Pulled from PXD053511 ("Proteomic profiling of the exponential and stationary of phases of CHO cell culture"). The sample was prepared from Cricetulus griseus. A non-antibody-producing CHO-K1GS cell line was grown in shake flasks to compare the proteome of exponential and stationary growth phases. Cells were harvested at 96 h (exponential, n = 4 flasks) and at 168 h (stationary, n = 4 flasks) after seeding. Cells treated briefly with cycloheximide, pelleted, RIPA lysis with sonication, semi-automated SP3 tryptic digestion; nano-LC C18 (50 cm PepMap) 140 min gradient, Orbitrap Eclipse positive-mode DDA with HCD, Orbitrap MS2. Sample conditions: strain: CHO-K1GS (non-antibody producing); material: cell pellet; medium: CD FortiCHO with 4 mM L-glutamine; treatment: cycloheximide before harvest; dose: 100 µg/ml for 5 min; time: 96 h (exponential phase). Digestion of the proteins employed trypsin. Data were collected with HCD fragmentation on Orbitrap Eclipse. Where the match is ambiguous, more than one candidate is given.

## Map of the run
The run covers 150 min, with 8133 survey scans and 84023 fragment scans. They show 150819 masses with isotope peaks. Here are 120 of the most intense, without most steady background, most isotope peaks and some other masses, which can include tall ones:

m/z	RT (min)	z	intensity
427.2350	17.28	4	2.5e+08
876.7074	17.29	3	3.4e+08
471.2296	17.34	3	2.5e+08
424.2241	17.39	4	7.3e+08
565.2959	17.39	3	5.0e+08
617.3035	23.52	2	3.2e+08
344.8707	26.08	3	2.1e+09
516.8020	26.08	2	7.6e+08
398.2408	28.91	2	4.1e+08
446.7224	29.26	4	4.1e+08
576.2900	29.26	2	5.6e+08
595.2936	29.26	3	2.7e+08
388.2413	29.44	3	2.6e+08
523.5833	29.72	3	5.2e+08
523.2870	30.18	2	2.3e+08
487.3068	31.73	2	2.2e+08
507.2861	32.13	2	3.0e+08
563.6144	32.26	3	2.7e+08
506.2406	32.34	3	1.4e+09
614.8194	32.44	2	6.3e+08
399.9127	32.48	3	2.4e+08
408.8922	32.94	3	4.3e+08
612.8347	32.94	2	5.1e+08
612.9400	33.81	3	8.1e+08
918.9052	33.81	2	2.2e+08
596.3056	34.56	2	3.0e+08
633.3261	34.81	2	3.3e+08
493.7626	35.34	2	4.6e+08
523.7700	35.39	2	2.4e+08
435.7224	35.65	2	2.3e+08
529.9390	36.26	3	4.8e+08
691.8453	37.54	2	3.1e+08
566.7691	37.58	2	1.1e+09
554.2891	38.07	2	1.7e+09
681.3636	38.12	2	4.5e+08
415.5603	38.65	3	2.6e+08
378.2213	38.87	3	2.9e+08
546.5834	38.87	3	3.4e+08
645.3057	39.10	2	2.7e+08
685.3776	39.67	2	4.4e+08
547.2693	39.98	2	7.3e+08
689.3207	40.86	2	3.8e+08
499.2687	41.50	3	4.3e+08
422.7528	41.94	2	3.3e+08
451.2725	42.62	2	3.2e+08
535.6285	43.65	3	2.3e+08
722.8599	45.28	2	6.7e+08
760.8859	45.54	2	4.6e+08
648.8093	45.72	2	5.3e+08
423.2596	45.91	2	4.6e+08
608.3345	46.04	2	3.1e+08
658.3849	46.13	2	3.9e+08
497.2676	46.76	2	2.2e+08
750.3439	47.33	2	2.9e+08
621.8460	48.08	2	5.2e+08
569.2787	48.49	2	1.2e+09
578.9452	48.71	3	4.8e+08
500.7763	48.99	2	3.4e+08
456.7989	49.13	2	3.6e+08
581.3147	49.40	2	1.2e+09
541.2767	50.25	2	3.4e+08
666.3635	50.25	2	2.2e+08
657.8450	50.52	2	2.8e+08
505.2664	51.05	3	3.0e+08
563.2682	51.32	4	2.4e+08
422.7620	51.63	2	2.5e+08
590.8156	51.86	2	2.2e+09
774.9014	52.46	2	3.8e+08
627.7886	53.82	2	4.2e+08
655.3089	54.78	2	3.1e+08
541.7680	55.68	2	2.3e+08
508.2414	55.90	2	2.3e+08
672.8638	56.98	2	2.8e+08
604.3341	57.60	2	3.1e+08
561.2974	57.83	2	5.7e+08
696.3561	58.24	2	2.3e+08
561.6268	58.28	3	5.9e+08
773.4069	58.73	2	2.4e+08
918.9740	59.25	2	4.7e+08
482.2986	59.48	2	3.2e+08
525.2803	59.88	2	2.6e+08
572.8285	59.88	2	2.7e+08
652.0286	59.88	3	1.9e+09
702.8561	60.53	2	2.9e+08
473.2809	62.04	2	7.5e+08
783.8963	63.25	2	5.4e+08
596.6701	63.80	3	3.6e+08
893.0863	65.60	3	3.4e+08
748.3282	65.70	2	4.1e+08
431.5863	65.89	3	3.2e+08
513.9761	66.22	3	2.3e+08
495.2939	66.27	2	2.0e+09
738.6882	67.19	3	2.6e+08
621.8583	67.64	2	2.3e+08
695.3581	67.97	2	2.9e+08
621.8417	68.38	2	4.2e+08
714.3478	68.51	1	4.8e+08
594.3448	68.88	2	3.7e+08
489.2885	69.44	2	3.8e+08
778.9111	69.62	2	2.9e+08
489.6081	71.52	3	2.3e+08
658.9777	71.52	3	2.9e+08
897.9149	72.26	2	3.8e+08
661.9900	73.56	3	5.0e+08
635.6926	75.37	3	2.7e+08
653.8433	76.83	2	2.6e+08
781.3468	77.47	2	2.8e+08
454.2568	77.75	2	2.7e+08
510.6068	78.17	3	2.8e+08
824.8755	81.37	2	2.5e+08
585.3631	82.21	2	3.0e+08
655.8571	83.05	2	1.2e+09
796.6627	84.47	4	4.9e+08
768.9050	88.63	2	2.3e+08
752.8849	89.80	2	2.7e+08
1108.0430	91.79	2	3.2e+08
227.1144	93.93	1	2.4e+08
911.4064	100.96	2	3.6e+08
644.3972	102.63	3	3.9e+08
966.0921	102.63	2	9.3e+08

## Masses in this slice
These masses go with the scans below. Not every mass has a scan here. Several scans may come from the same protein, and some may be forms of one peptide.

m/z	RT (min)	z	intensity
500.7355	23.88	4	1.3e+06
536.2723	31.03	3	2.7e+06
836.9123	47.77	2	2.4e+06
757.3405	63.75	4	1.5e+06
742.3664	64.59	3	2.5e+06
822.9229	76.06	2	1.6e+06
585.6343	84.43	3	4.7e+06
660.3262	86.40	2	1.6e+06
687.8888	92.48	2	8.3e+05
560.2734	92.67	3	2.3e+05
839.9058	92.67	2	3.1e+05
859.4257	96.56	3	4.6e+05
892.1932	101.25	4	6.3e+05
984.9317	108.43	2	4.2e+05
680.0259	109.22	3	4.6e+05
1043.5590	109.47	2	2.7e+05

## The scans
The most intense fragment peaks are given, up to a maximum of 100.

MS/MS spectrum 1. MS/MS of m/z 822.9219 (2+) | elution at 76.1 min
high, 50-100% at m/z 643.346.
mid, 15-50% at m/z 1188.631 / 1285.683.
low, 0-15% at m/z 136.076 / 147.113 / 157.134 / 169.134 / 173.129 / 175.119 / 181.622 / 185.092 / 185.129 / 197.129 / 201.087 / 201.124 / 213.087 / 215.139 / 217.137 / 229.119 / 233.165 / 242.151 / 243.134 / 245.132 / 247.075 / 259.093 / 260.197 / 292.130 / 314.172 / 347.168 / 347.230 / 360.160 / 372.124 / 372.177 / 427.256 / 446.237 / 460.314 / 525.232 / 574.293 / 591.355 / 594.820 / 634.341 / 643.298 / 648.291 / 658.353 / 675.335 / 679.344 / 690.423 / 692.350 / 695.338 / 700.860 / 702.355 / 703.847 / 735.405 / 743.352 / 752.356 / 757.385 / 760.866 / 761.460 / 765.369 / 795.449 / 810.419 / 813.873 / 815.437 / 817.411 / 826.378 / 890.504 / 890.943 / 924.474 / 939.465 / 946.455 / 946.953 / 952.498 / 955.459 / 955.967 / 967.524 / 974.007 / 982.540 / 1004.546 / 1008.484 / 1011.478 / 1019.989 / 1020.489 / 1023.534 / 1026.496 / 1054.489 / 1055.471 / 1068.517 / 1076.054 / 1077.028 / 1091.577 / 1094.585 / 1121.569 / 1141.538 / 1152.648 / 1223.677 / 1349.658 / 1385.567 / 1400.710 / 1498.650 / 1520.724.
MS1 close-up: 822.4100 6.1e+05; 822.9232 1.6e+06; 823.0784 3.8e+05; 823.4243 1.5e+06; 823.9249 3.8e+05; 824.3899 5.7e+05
What each peak is: y1 147.113; y2 260.197; y3 347.230; y4 460.314; y5 591.355; y6 690.423; y7 761.460; y8 890.504; y9 1004.546; y10 1091.577; y11 1188.631; y11^2+ 594.820; y12 1285.683; y12^2+ 643.346; y13 1400.710; y13^2+ 700.860; b2 245.132; b3 360.160; b10 1054.489; y12-H2O^2+ 634.341; y13-NH3^2+ 692.350; a2 217.137; a10 1026.496; int LS-CO 173.129; int PS 185.092; int EA 201.087; int LS 201.124; int DP 213.087; int MD 247.075; int PPSNE 525.232
Peptide: LMDPPSNEAVMLSIK
Assignment confidence: 99%
Source protein: ATP-dependent DNA/RNA helicase DHX36 (Dhx36, A0A8C2M474)

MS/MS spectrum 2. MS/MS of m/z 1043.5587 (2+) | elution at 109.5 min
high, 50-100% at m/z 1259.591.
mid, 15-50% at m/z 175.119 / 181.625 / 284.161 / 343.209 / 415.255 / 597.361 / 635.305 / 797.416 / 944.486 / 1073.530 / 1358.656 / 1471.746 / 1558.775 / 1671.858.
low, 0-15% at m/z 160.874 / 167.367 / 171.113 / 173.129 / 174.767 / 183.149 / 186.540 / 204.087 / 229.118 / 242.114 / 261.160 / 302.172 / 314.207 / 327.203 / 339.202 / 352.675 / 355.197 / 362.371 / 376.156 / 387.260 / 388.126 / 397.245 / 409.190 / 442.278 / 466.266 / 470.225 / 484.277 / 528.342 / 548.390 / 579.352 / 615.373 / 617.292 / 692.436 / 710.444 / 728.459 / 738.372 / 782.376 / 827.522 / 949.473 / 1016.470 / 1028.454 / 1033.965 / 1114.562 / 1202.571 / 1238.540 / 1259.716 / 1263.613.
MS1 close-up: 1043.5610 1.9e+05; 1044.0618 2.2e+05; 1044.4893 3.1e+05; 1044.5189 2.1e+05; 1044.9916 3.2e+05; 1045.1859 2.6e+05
What each peak is: y1 175.119; y3 343.209; y4 442.278; y7 797.416; y8 944.486; y9 1073.530; y10 1202.571; y11 1259.591; y12 1358.656; y13 1471.746; y14 1558.775; y15 1671.858; b3 302.172; b4 415.255; b5 528.342; b6 615.373; b7 728.459; b8 827.522; b3-H2O 284.161; b4-H2O 397.245; b6-H2O 597.361; b7-H2O 710.444; a4 387.260; int EV 229.118; int SLI 314.207
Peptide: TSLILSLVGEEFPEEVPAR
Assignment confidence: 99%
Source protein: Mitochondrial Rho GTPase (Rhot2, G3HBU1)

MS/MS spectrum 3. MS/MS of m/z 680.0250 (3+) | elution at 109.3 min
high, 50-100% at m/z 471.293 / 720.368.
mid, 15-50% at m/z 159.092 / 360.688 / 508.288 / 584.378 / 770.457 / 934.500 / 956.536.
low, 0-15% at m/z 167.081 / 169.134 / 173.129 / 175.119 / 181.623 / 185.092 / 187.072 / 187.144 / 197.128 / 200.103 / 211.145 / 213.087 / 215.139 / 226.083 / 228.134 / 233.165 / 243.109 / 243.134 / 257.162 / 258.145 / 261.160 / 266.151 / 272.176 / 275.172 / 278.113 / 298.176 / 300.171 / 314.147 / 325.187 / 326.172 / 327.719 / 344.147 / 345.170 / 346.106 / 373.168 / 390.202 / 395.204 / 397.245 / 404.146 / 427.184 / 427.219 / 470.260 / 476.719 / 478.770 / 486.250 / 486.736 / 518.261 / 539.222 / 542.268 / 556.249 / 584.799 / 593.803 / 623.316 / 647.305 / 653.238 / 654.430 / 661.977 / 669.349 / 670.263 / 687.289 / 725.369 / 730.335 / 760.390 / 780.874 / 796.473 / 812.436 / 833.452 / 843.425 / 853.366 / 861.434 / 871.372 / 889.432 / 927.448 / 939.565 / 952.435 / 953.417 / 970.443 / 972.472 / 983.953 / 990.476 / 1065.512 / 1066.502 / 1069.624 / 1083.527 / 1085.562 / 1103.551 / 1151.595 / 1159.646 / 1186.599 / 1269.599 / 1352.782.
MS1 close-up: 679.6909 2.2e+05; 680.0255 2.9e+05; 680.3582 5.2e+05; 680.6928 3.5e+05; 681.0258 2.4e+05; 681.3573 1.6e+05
What each peak is: nothing assigned
Peptide: not identified
Part of the spectrum fits: FLEQELETITIPDLYGR (3+, m/z 679.69): y1 175.119; b2 261.160; b3 390.202; y3 395.204; y4 508.288; b4 518.261; y5 623.316; b5 647.305; y6 720.368; b6 760.390; y7 833.452; b7 889.432; y8 934.500; b8 990.476

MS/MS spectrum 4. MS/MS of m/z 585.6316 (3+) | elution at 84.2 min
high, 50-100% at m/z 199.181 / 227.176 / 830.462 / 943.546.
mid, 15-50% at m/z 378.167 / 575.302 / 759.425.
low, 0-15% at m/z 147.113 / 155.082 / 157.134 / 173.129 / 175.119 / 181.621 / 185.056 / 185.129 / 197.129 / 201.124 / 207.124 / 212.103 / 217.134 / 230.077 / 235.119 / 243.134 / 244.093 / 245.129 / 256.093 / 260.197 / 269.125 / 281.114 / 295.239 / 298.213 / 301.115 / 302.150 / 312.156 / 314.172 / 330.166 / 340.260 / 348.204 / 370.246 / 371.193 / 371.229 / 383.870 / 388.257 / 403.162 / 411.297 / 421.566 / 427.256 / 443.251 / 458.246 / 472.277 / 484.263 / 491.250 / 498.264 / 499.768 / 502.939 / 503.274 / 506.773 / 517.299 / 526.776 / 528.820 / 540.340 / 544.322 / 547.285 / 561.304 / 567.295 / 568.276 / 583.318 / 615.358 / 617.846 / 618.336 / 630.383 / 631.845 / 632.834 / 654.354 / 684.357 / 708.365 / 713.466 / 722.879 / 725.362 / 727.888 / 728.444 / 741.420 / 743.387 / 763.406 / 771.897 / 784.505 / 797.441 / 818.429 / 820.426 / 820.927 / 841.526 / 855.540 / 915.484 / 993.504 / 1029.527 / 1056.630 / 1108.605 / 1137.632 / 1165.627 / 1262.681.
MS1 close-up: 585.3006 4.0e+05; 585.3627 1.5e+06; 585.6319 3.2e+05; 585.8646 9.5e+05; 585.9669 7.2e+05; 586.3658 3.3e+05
What each peak is: y1 147.113; y8 993.504; y9^2+ 561.304; y11^2+ 654.354; y12^2+ 727.888; y13^2+ 763.406; y14^2+ 820.426; y14^3+ 547.285; b2 230.077; b3 301.115; y14^2+ isotope 820.927
Peptide: DNAFSVKPWFEISSK
Assignment confidence: 90%
Source protein: Protein FAM111A (I79_024017, G3IJI2)
Further peaks fit a co-eluting peptide: ILLAELEQLK (2+, m/z 585.36): b2 227.176; y2 260.197; b3 340.260; y3 388.257; b4 411.297; y4 517.299; b5 540.340; y5 630.383; y6 759.425; y7 830.462; y8 943.546; y9 1056.630

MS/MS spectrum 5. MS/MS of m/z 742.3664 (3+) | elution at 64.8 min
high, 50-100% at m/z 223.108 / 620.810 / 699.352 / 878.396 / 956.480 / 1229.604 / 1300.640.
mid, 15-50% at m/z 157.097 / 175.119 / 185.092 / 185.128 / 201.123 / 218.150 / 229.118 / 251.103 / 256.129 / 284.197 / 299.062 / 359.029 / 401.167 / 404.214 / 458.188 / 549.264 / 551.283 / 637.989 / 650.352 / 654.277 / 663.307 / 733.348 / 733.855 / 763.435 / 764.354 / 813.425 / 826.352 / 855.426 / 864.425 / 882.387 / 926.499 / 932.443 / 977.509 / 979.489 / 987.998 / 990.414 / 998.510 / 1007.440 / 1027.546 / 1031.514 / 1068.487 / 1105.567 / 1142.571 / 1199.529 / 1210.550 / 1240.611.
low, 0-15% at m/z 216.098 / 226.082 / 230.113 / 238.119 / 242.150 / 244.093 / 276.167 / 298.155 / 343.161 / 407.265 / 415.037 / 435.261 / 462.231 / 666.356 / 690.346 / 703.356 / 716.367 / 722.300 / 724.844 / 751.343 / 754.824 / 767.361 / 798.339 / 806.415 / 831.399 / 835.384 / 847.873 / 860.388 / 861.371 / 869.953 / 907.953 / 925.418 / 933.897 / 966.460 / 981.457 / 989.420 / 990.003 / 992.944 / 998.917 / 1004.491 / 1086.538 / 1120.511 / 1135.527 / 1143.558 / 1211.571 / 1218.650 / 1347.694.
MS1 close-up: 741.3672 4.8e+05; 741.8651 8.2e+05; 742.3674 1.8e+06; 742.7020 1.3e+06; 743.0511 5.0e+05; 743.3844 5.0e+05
What each peak is: y1 175.119; y2 276.167; y4 462.231; y5 549.264; y6 663.307; y7 764.354; y8 878.396; y9 1007.440; y14^2+ 806.415; y17^2+ 987.998; b2 251.103; b6 751.343; b7 864.425; b8 977.509; b9 1105.567; b10 1218.650; b11 1347.694; y8-H2O 860.388; y8-NH3 861.371; y9-H2O 989.420; y9-NH3 990.414; y17-NH3^2+ 979.489; b17-H2O^2+ 966.460; a2 223.108
Peptide: SYYTVHLLQLENTNSGETR
Assignment confidence: 99%
Source protein: Tyrosine-protein phosphatase non-receptor type (Ptpn2, A0A9J7FEZ5)
Further peaks fit a co-eluting peptide: SPASDTYIVFGEAK (2+, m/z 742.87): b2 185.092; y2 218.150; b3 256.129; b4 343.161; y4 404.214; b5 458.188; y5 551.283; y6 650.352; b7 722.300; y7 763.435; b8 835.384; y8 926.499; y9 1027.546; y10 1142.571; y11 1229.604; y12 1300.640

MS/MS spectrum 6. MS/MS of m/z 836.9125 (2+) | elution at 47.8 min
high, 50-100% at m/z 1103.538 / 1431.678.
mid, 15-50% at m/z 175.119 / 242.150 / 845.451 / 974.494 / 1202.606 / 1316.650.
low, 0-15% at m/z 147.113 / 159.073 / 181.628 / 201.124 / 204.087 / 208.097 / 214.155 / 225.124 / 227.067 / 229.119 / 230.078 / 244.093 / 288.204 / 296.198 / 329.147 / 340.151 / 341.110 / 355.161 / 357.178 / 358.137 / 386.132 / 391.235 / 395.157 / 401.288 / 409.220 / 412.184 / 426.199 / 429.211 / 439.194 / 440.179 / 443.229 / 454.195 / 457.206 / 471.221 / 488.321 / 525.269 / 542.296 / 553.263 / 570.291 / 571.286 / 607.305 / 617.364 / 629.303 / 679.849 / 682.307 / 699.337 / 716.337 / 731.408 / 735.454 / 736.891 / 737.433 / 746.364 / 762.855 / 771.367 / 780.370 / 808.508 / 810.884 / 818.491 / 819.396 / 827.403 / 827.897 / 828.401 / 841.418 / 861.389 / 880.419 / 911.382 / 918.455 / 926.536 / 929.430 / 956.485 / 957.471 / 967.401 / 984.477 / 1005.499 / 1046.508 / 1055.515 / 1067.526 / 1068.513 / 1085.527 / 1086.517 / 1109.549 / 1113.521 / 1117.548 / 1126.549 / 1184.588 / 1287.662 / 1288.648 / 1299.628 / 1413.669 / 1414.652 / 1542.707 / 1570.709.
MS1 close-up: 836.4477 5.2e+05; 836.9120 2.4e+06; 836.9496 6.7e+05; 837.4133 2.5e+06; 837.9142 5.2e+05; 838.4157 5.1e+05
What each peak is: y1 175.119; y2 288.204; y3 401.288; y4 488.321; y5 617.364; y6 731.408; y7 845.451; y8 974.494; y9 1103.538; y10 1202.606; y11 1316.650; y12 1431.678; y12^2+ 716.337; y13^2+ 780.370; b2 242.150; b3 357.178; b4 471.221; b5 570.291; b6 699.337; y8-H2O 956.485; y8-NH3 957.471; y9-H2O 1085.527; y9-NH3 1086.517; y10-H2O 1184.588; y11-NH3 1299.628; y12-H2O 1413.669; y12-NH3 1414.652; y13-NH3 1542.707; y13-H2O^2+ 771.367; b2-NH3 225.124; b3-NH3 340.151; b4-NH3 454.195; b5-NH3 553.263; b6-NH3 682.307; a2 214.155; a4 443.229; a5 542.296; parent-NH3^2+ 828.401; int SI 201.124; int VE 229.119; int DN 230.078; int QD 244.093; int DNV 329.147; int QDN 358.137; int QDNV 457.206
Peptide: IQDNVEENNESILR
Assignment confidence: 99%
Source protein: Tyrosine-protein phosphatase non-receptor type (Ptpn2, A0A9J7FEZ5)

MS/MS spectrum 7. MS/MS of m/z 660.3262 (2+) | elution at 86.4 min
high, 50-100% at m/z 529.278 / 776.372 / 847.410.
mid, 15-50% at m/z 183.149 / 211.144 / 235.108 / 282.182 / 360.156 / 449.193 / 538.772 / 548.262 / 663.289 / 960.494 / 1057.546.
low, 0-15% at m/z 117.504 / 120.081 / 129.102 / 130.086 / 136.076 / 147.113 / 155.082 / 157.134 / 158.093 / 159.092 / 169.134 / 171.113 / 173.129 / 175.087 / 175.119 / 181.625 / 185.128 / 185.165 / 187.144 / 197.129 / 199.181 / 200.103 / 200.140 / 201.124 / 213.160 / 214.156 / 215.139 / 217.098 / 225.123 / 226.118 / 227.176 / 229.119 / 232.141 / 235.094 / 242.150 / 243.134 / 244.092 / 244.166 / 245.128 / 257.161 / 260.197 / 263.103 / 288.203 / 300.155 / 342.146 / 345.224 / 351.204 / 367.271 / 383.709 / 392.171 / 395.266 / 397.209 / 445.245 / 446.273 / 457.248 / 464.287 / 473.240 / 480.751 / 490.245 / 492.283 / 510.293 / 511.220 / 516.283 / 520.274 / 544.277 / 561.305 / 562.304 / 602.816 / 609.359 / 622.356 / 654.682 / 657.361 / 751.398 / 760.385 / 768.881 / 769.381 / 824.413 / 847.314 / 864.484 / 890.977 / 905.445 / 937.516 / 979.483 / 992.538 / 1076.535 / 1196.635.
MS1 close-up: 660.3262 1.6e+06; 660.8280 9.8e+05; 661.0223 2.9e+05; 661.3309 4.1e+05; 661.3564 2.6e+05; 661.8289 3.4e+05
What each peak is: y1 175.119; y2 232.141; y3 392.171; y4 449.193; y5 548.262; y6 663.289; y7 776.372; y8 847.410; y9 960.494; y9^2+ 480.751; y10 1057.546; y10^2+ 529.278; y11^2+ 602.816; b2 263.103; b3 360.156; b4 473.240; b5 544.277; b6 657.361; y1-NH3 158.093; y10-H2O^2+ 520.274; b3-H2O 342.146; a2 235.108; a4 445.245; a5 516.283; int LA-CO 157.134; int PL-CO 183.149; int LA 185.128; int LD-CO 201.124; int PL 211.144; int LD 229.119; int FP 245.128; int PLA 282.182; int ALD 300.155; int PLAL 395.266; int PLALD 510.293; int PLALDV 609.359; imm F 120.081
Peptide: DFPLALDVGC[Carbamidomethyl]GR
Assignment confidence: 99%
Source protein: Arginine-hydroxylase NDUFAF5, mitochondrial (Ndufaf5, G3HX55)

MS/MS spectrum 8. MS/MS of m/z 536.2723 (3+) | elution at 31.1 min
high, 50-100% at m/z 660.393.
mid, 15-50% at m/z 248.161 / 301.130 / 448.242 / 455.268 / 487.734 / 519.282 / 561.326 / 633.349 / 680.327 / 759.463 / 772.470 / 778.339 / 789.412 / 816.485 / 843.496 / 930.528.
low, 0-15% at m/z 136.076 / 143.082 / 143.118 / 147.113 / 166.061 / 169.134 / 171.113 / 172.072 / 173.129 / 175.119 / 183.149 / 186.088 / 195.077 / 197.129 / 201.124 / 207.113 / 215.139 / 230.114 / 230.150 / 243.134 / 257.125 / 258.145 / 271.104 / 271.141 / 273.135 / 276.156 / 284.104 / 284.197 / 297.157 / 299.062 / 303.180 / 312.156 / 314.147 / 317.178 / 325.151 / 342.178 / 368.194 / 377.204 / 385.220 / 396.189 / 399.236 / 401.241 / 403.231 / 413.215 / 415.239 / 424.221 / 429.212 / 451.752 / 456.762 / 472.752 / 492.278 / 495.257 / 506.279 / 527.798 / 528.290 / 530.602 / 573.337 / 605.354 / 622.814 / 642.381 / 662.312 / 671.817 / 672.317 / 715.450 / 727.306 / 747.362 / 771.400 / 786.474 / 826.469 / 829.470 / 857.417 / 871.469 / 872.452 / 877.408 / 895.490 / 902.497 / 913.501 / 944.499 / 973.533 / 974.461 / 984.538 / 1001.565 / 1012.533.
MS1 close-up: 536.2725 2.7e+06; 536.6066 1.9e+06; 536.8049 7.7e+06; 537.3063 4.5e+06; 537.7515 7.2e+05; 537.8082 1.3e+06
What each peak is: y1 147.113; y2 248.161; y6 778.339; y7 877.408; y8 974.461; y8^2+ 487.734; y12^2+ 747.362; b2 243.134; b3 399.236; b5 633.349; b5^2+ 317.178; b7 829.470; b7^2+ 415.239; b8 944.499; b8^2+ 472.752; b10^2+ 622.814; b11^2+ 680.327; y2-H2O 230.150; y4-H2O^2+ 230.114; b11-NH3^2+ 671.817; a2 215.139; a5 605.354; parent-NH3^3+ 530.602; int PVD 312.156; int PVDWND 727.306; b11-NH3^2+ isotope 672.317
Peptide: IERPHPVDWNDTK
Assignment confidence: 99%
Source protein: ATP-dependent DNA/RNA helicase DHX36 (Dhx36, A0A8C2M474)
Further peaks fit a co-eluting peptide: AANGVVLATEK (2+, m/z 536.80): b2 143.082; b3 257.125; y2 276.156; b4 314.147; y3 377.204; b5 413.215; y4 448.242; y5 561.326; y6 660.393; y7 759.463; y8 816.485; y9 930.528; y10 1001.565

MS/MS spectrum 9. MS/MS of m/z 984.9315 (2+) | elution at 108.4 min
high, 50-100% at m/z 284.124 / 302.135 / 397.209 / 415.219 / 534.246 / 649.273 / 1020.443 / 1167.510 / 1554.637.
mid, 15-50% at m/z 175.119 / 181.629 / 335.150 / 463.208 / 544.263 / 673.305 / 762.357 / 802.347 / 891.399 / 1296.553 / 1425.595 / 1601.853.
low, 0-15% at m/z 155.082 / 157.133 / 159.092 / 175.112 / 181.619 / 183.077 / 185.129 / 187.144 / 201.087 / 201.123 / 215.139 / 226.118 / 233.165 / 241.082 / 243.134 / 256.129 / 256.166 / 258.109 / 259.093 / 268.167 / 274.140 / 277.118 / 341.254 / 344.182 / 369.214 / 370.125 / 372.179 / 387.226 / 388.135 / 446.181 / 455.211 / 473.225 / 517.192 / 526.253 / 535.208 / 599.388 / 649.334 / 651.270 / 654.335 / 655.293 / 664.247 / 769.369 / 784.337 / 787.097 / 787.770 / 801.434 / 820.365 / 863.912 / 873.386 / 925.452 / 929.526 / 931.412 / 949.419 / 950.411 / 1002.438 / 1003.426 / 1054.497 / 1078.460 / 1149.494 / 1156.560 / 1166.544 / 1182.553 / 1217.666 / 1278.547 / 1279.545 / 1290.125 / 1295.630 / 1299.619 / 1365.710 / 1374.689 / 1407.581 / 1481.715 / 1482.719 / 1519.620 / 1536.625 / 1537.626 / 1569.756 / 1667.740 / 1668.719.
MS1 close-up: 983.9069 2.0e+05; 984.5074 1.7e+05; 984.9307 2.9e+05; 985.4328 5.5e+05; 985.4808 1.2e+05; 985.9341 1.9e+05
What each peak is: y1 175.119; y2 335.150; y3 463.208; y4 534.246; y5 649.273; y6 762.357; y7 891.399; y8 1020.443; y9 1167.510; y10 1296.553; y11 1425.595; y12 1554.637; b2 201.087; b3 302.135; b4 415.219; b5 544.263; b6 673.305; b7 802.347; b8 949.419; b9 1078.460; y3-NH3 446.181; y7-H2O 873.386; y8-H2O 1002.438; y9-H2O 1149.494; y10-H2O 1278.547; y11-H2O 1407.581; y12-H2O 1536.625; y12-NH3 1537.626; b2-H2O 183.077; b3-H2O 284.124; b4-H2O 397.209; b5-H2O 526.253; b6-H2O 655.293; b7-H2O 784.337; b8-H2O 931.412; a3 274.140; a4 387.226; int TI-CO 187.144; int TI 215.139; int EE-H2O 241.082; int IE 243.134; int EE 259.093; int EF 277.118; int TIE 344.182; int EEE-H2O 370.125; int IEE 372.179; int EEE 388.135; int TIEE 473.225; y10-H2O isotope 1279.545
Peptide: [Acetyl]-SATIEEEFEELDAQC[Carbamidomethyl]R
Assignment confidence: 99%
Source protein: Tyrosine-protein phosphatase non-receptor type (Ptpn2, A0A9J7FEZ5)

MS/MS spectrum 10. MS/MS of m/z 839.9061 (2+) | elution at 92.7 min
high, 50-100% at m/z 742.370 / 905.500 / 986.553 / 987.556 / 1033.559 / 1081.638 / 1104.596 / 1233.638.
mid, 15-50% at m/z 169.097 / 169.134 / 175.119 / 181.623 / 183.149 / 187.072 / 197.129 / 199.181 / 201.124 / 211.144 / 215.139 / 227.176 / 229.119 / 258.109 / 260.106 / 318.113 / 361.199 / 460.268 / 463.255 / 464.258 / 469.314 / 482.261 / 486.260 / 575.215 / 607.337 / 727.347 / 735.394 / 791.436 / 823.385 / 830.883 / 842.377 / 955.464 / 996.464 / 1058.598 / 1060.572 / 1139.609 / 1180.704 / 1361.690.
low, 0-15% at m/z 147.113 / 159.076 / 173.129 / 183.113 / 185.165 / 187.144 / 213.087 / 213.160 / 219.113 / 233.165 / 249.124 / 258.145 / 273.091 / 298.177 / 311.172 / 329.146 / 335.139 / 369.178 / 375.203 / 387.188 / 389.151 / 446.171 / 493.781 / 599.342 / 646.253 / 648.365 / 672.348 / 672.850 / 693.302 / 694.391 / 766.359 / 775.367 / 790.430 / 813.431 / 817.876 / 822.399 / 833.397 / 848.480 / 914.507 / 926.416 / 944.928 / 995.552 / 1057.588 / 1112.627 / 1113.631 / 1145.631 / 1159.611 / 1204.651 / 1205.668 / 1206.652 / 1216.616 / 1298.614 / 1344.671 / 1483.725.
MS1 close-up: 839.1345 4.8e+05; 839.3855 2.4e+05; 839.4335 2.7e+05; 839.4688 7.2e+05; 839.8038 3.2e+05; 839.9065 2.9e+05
What each peak is: y1 175.119; y2 361.199; y3 460.268; y4 607.337; y5 735.394; y6 848.480; y7 905.500; y8 1033.559; y9 1104.596; y10 1233.638; y11 1361.690; b2 187.072; b3 318.113; b4 446.171; b5 575.215; b6 646.253; y10-NH3 1216.616; y11-NH3 1344.671; y11-H2O^2+ 672.348; a2 159.076; int QEA 329.146; int QFV 375.203; int MQE 389.151; y11-H2O^2+ isotope 672.850
Peptide: DAMQEAQGLQFVWR
Assignment confidence: 99%
Source protein: Alpha-mannosidase (Man2b2, A0A8C2MGN8)
Further peaks fit a co-eluting peptide: VETGVLKPGMVVTFAPVNVTTEVK (3+, m/z 839.14): y1 147.113; b2 229.119; b4 387.188; b5 486.260; b6 599.342; y7 790.430; y9 986.553; y10 1057.588; y11 1204.651

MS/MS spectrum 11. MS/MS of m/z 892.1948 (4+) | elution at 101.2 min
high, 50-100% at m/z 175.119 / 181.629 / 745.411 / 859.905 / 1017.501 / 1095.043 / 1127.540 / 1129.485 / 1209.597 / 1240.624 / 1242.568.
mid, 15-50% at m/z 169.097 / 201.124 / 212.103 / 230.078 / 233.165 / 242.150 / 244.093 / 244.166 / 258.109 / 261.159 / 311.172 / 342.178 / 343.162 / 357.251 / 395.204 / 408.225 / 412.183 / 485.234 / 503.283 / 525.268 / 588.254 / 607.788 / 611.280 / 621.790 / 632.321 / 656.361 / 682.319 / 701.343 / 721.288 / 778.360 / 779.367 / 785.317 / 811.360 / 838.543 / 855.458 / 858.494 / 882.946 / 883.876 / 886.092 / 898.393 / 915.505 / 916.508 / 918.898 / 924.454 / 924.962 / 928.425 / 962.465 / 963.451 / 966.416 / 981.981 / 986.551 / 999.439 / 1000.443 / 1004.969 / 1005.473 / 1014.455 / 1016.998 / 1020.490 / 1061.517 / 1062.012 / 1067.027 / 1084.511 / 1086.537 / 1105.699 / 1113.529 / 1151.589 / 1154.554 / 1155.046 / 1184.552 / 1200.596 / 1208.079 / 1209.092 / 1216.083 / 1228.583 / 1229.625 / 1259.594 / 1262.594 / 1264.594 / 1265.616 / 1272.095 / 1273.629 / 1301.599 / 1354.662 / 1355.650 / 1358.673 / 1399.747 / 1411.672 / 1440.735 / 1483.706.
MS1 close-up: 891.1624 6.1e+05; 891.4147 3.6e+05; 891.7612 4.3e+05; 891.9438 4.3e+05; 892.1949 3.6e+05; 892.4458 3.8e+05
What each peak is: y4 503.283; y5 632.321; y6 745.411; y7 858.494; y8 986.551; y10 1229.625; y12 1399.747; y15^2+ 855.458; b8 966.416; b9 1129.485; b10 1242.568; b10^2+ 621.790; b11 1355.650; b12 1483.706; b15^2+ 928.425
Peptide: SYIDRDSEYLLQENEPNVGLDQQLLEDLQK isolated at M+1
Assignment confidence: 90%
Source protein: ATP-dependent DNA/RNA helicase DHX36 (Dhx36, A0A8C2M474)

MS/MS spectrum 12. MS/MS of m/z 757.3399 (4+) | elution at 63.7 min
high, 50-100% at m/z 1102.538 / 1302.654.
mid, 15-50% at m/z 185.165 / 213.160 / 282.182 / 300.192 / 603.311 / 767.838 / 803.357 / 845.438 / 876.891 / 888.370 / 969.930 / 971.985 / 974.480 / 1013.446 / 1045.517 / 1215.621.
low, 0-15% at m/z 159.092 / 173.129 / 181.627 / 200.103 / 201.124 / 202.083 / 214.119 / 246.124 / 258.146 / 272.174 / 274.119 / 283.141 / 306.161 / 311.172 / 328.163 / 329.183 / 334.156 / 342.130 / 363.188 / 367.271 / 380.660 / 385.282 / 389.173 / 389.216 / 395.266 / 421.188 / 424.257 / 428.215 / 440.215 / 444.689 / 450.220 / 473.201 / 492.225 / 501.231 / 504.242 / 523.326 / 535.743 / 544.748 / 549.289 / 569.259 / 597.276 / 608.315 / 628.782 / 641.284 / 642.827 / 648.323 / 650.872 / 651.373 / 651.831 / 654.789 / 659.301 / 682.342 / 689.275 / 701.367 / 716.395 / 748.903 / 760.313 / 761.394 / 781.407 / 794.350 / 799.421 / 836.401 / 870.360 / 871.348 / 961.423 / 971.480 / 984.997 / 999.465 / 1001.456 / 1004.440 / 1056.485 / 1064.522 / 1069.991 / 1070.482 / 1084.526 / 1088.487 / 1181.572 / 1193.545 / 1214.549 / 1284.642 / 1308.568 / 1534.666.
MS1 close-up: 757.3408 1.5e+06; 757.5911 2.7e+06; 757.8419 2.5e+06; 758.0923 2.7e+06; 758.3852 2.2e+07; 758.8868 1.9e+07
What each peak is: y3 363.188; y4 450.220; y5 549.289; y8 836.401; y9 999.465; y10 1056.485; y11 1193.545; y11^2+ 597.276; y12 1308.568; y12^2+ 654.789; y14 1534.666; y14^2+ 767.838; y15^2+ 803.357; y16^2+ 876.891; y17^2+ 969.930; y18^2+ 1013.446; y19^2+ 1069.991; b4 473.201; b6 689.275; b7 760.313; b7^2+ 380.660; b8 888.370; b8^2+ 444.689; b9 1001.456; b9^2+ 501.231; b10 1088.487; b10^2+ 544.748; y2-H2O 258.146; y15-H2O^2+ 794.350; y17-NH3^2+ 961.423; y18-H2O^2+ 1004.440; b8-H2O 870.360; b8-NH3 871.348; b9-H2O^2+ 492.225; b10-H2O 1070.482; b10-H2O^2+ 535.743; b11-H2O^2+ 628.782; a2 202.083; int QIS-H2O 311.172; int QIS 329.183; int PED 342.130; int SWF 421.188; imm W 159.092
Peptide: NDKDSEAQISWFAPEDHGYGTEVSSEK
Assignment confidence: 99%
Source protein: ATP-dependent DNA/RNA helicase DHX36 (Dhx36, A0A8C2M474)
Further peaks fit a co-eluting peptide: LVSIGAEEIVDGNAK (2+, m/z 757.91): b2 213.160; b3 300.192; y4 389.216; y5 504.242; y6 603.311; y7 716.395; b8 799.421; y8 845.438; y9 974.480; y10 1045.517; y11 1102.538; y12 1215.621; y13 1302.654

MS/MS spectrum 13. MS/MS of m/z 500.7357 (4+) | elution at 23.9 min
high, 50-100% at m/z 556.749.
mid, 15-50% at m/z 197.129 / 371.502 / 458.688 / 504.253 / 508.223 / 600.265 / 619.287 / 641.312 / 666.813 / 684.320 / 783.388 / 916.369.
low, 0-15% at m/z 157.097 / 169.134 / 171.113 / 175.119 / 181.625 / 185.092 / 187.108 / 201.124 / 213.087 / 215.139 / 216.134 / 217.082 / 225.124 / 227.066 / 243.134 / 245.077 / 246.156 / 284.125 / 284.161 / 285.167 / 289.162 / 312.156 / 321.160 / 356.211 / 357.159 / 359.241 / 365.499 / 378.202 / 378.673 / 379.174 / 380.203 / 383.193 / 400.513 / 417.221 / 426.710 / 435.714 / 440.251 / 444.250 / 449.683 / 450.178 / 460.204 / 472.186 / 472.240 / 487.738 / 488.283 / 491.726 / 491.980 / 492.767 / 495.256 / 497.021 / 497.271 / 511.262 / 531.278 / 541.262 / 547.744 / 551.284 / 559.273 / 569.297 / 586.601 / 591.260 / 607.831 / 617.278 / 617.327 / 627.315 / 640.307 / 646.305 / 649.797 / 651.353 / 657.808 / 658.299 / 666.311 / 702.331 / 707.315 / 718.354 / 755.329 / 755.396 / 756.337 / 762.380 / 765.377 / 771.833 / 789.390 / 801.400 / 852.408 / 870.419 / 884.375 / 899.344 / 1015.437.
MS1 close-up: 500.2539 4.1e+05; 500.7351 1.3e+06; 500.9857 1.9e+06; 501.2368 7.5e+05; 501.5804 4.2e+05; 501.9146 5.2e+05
What each peak is: y1 175.119; y2 289.162; y3 417.221; y4 504.253; y5 641.312; y5^2+ 321.160; y6 756.337; y6^2+ 378.673; y7 916.369; y7^2+ 458.688; y8 1015.437; y8^2+ 508.223; y9^2+ 556.749; y9^3+ 371.502; y10^2+ 600.265; y10^3+ 400.513; y11^2+ 649.797; y12^2+ 707.315; y13^2+ 771.833; y15^3+ 586.601; b2 243.134; b6 702.331; b7 801.400; y7-NH3 899.344; y7-H2O^2+ 449.683; y7-NH3^2+ 450.178; y9-H2O^2+ 547.744; y10-H2O^2+ 591.260; b2-H2O 225.124; b3-H2O 312.156; b4-H2O 440.251; b5-H2O 569.297; b6-H2O 684.320; b7-H2O 783.388; b8-H2O 870.419; b8-H2O^2+ 435.714; a2 215.139; int SP-CO 157.097; int PV-CO 169.134; int SP 185.092; int VS 187.108; int PV 197.129; int LS 201.124; int SK 216.134; int ED-CO 217.082; int ED-H2O 227.066; int ED 245.077; int VSP 284.161; int PVC[Carbamidomethyl] 357.159; int SKED 460.204; int PVC[Carbamidomethyl]D 472.186; int KEDV 472.240
Peptide: ELSKEDVSPVC[Carbamidomethyl]DHSQNR
Assignment confidence: 99%
Source protein: Tyrosine-protein phosphatase non-receptor type (Ptpn2, A0A9J7FEZ5)

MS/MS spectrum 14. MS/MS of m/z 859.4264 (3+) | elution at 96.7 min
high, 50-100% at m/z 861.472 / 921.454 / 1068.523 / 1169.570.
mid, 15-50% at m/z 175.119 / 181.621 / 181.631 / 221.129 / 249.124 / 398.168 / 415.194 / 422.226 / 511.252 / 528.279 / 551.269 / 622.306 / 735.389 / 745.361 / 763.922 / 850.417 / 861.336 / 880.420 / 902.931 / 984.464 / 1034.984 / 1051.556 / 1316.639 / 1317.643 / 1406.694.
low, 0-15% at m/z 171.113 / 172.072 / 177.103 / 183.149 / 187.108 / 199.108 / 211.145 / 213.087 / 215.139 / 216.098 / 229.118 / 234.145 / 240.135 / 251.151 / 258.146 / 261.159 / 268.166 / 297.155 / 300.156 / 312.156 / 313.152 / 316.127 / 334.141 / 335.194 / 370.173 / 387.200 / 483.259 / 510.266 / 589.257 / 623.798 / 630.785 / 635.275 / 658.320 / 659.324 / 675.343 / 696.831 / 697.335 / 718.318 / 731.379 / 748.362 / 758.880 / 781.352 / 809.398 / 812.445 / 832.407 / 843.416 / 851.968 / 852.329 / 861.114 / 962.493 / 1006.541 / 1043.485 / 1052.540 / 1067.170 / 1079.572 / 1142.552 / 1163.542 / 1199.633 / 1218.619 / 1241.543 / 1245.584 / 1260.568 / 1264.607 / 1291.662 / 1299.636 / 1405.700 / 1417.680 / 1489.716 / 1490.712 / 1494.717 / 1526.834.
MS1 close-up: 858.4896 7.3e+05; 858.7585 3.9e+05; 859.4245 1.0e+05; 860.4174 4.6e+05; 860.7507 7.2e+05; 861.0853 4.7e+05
What each peak is: nothing assigned
Peptide: unidentified
Part of the spectrum fits: NGSGVIFGQTSNTFTFADLAESTSK (3+, m/z 860.42): b2 172.072; y2 234.145; b4 316.127; y3 335.194; b5 415.194; y4 422.226; b6 528.279; y5 551.269; y6 622.306; b7 675.343; y7 735.389; y8 850.417; y9 921.454; y10 1068.523; y11 1169.570; y12 1316.639; y13 1417.680

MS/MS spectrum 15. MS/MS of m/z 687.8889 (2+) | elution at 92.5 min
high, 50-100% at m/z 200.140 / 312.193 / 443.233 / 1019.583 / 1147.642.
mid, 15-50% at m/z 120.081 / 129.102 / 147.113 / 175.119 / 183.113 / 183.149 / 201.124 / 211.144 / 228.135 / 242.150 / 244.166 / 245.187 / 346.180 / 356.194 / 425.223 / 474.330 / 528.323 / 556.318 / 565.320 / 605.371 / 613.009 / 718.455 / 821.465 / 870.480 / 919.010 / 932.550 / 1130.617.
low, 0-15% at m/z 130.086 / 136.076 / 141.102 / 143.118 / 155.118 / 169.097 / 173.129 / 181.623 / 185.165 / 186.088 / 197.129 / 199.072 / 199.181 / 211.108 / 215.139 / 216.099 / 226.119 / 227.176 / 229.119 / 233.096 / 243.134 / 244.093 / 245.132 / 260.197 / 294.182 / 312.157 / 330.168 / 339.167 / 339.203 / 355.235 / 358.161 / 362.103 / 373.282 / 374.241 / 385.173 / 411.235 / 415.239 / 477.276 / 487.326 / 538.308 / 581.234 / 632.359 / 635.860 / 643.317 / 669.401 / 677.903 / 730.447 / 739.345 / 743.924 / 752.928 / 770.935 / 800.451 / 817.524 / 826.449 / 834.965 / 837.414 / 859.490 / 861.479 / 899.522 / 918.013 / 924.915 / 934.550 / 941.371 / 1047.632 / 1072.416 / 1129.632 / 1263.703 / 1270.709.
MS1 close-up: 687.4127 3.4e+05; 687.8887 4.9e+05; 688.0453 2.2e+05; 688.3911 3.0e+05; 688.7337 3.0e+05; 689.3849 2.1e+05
What each peak is: y1 147.113; y2 260.197; y3 373.282; y4 474.330; y5 605.371; y6 718.455; y7 817.524; y8 932.550; y9 1019.583; y10 1147.642; b2 228.135; b3 356.194; y1-H2O 129.102; y1-NH3 130.086; y10-H2O 1129.632; y10-NH3 1130.617; y10-H2O^2+ 565.320; b2-NH3 211.108; b3-NH3 339.167; a2 200.140; int LMT 346.180
Peptide: NLQSDVLMTIIK
Assignment confidence: 99%
Source protein: ATP-dependent DNA/RNA helicase DHX36 (Dhx36, A0A8C2M474)
Further peaks fit a co-eluting peptide: EVESIQLSELLPLHGEIR (3+, m/z 688.05): y1 175.119; b2 229.119; b3 358.161; y7 821.465; y8 934.550; y9 1047.632; y11 1263.703

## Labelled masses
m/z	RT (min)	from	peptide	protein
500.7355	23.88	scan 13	ELSKEDVSPVC[Carbamidomethyl]DHSQNR	Ptpn2
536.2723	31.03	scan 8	IERPHPVDWNDTK	Dhx36
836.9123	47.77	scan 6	IQDNVEENNESILR	Ptpn2
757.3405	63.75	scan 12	NDKDSEAQISWFAPEDHGYGTEVSSEK	Dhx36
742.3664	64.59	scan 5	SYYTVHLLQLENTNSGETR	Ptpn2
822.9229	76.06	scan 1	LMDPPSNEAVMLSIK	Dhx36
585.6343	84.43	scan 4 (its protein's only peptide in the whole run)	DNAFSVKPWFEISSK	Protein FAM111A (G3IJI2) (rests on one peptide)
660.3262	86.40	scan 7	DFPLALDVGC[Carbamidomethyl]GR	Ndufaf5
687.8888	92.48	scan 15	NLQSDVLMTIIK	Dhx36
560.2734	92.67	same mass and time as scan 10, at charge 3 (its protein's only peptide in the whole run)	DAMQEAQGLQFVWR	Man2b2 (rests on one peptide)
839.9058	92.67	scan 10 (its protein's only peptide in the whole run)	DAMQEAQGLQFVWR	Man2b2 (rests on one peptide)
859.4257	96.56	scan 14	no label	-
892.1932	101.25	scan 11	SYIDRDSEYLLQENEPNVGLDQQLLEDLQK isolated at M+1	Dhx36
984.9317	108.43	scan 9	[Acetyl]-SATIEEEFEELDAQC[Carbamidomethyl]R	Ptpn2
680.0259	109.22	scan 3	no label	-
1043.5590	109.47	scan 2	TSLILSLVGEEFPEEVPAR	Rhot2

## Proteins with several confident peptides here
- Scans 1, 8, 11, 12 and 15: 5 peptides of ATP-dependent DNA/RNA helicase DHX36 (Dhx36, A0A8C2M474). These scans cover residues 102-128, 157-186, 336-347, 654-668 and 957-969 of its 1004 residues.
- Scans 5, 6, 9 and 13: 4 peptides of Tyrosine-protein phosphatase non-receptor type (Ptpn2, A0A9J7FEZ5). These scans cover residues 2-17, 152-170, 291-307 and 332-345 of its 406 residues.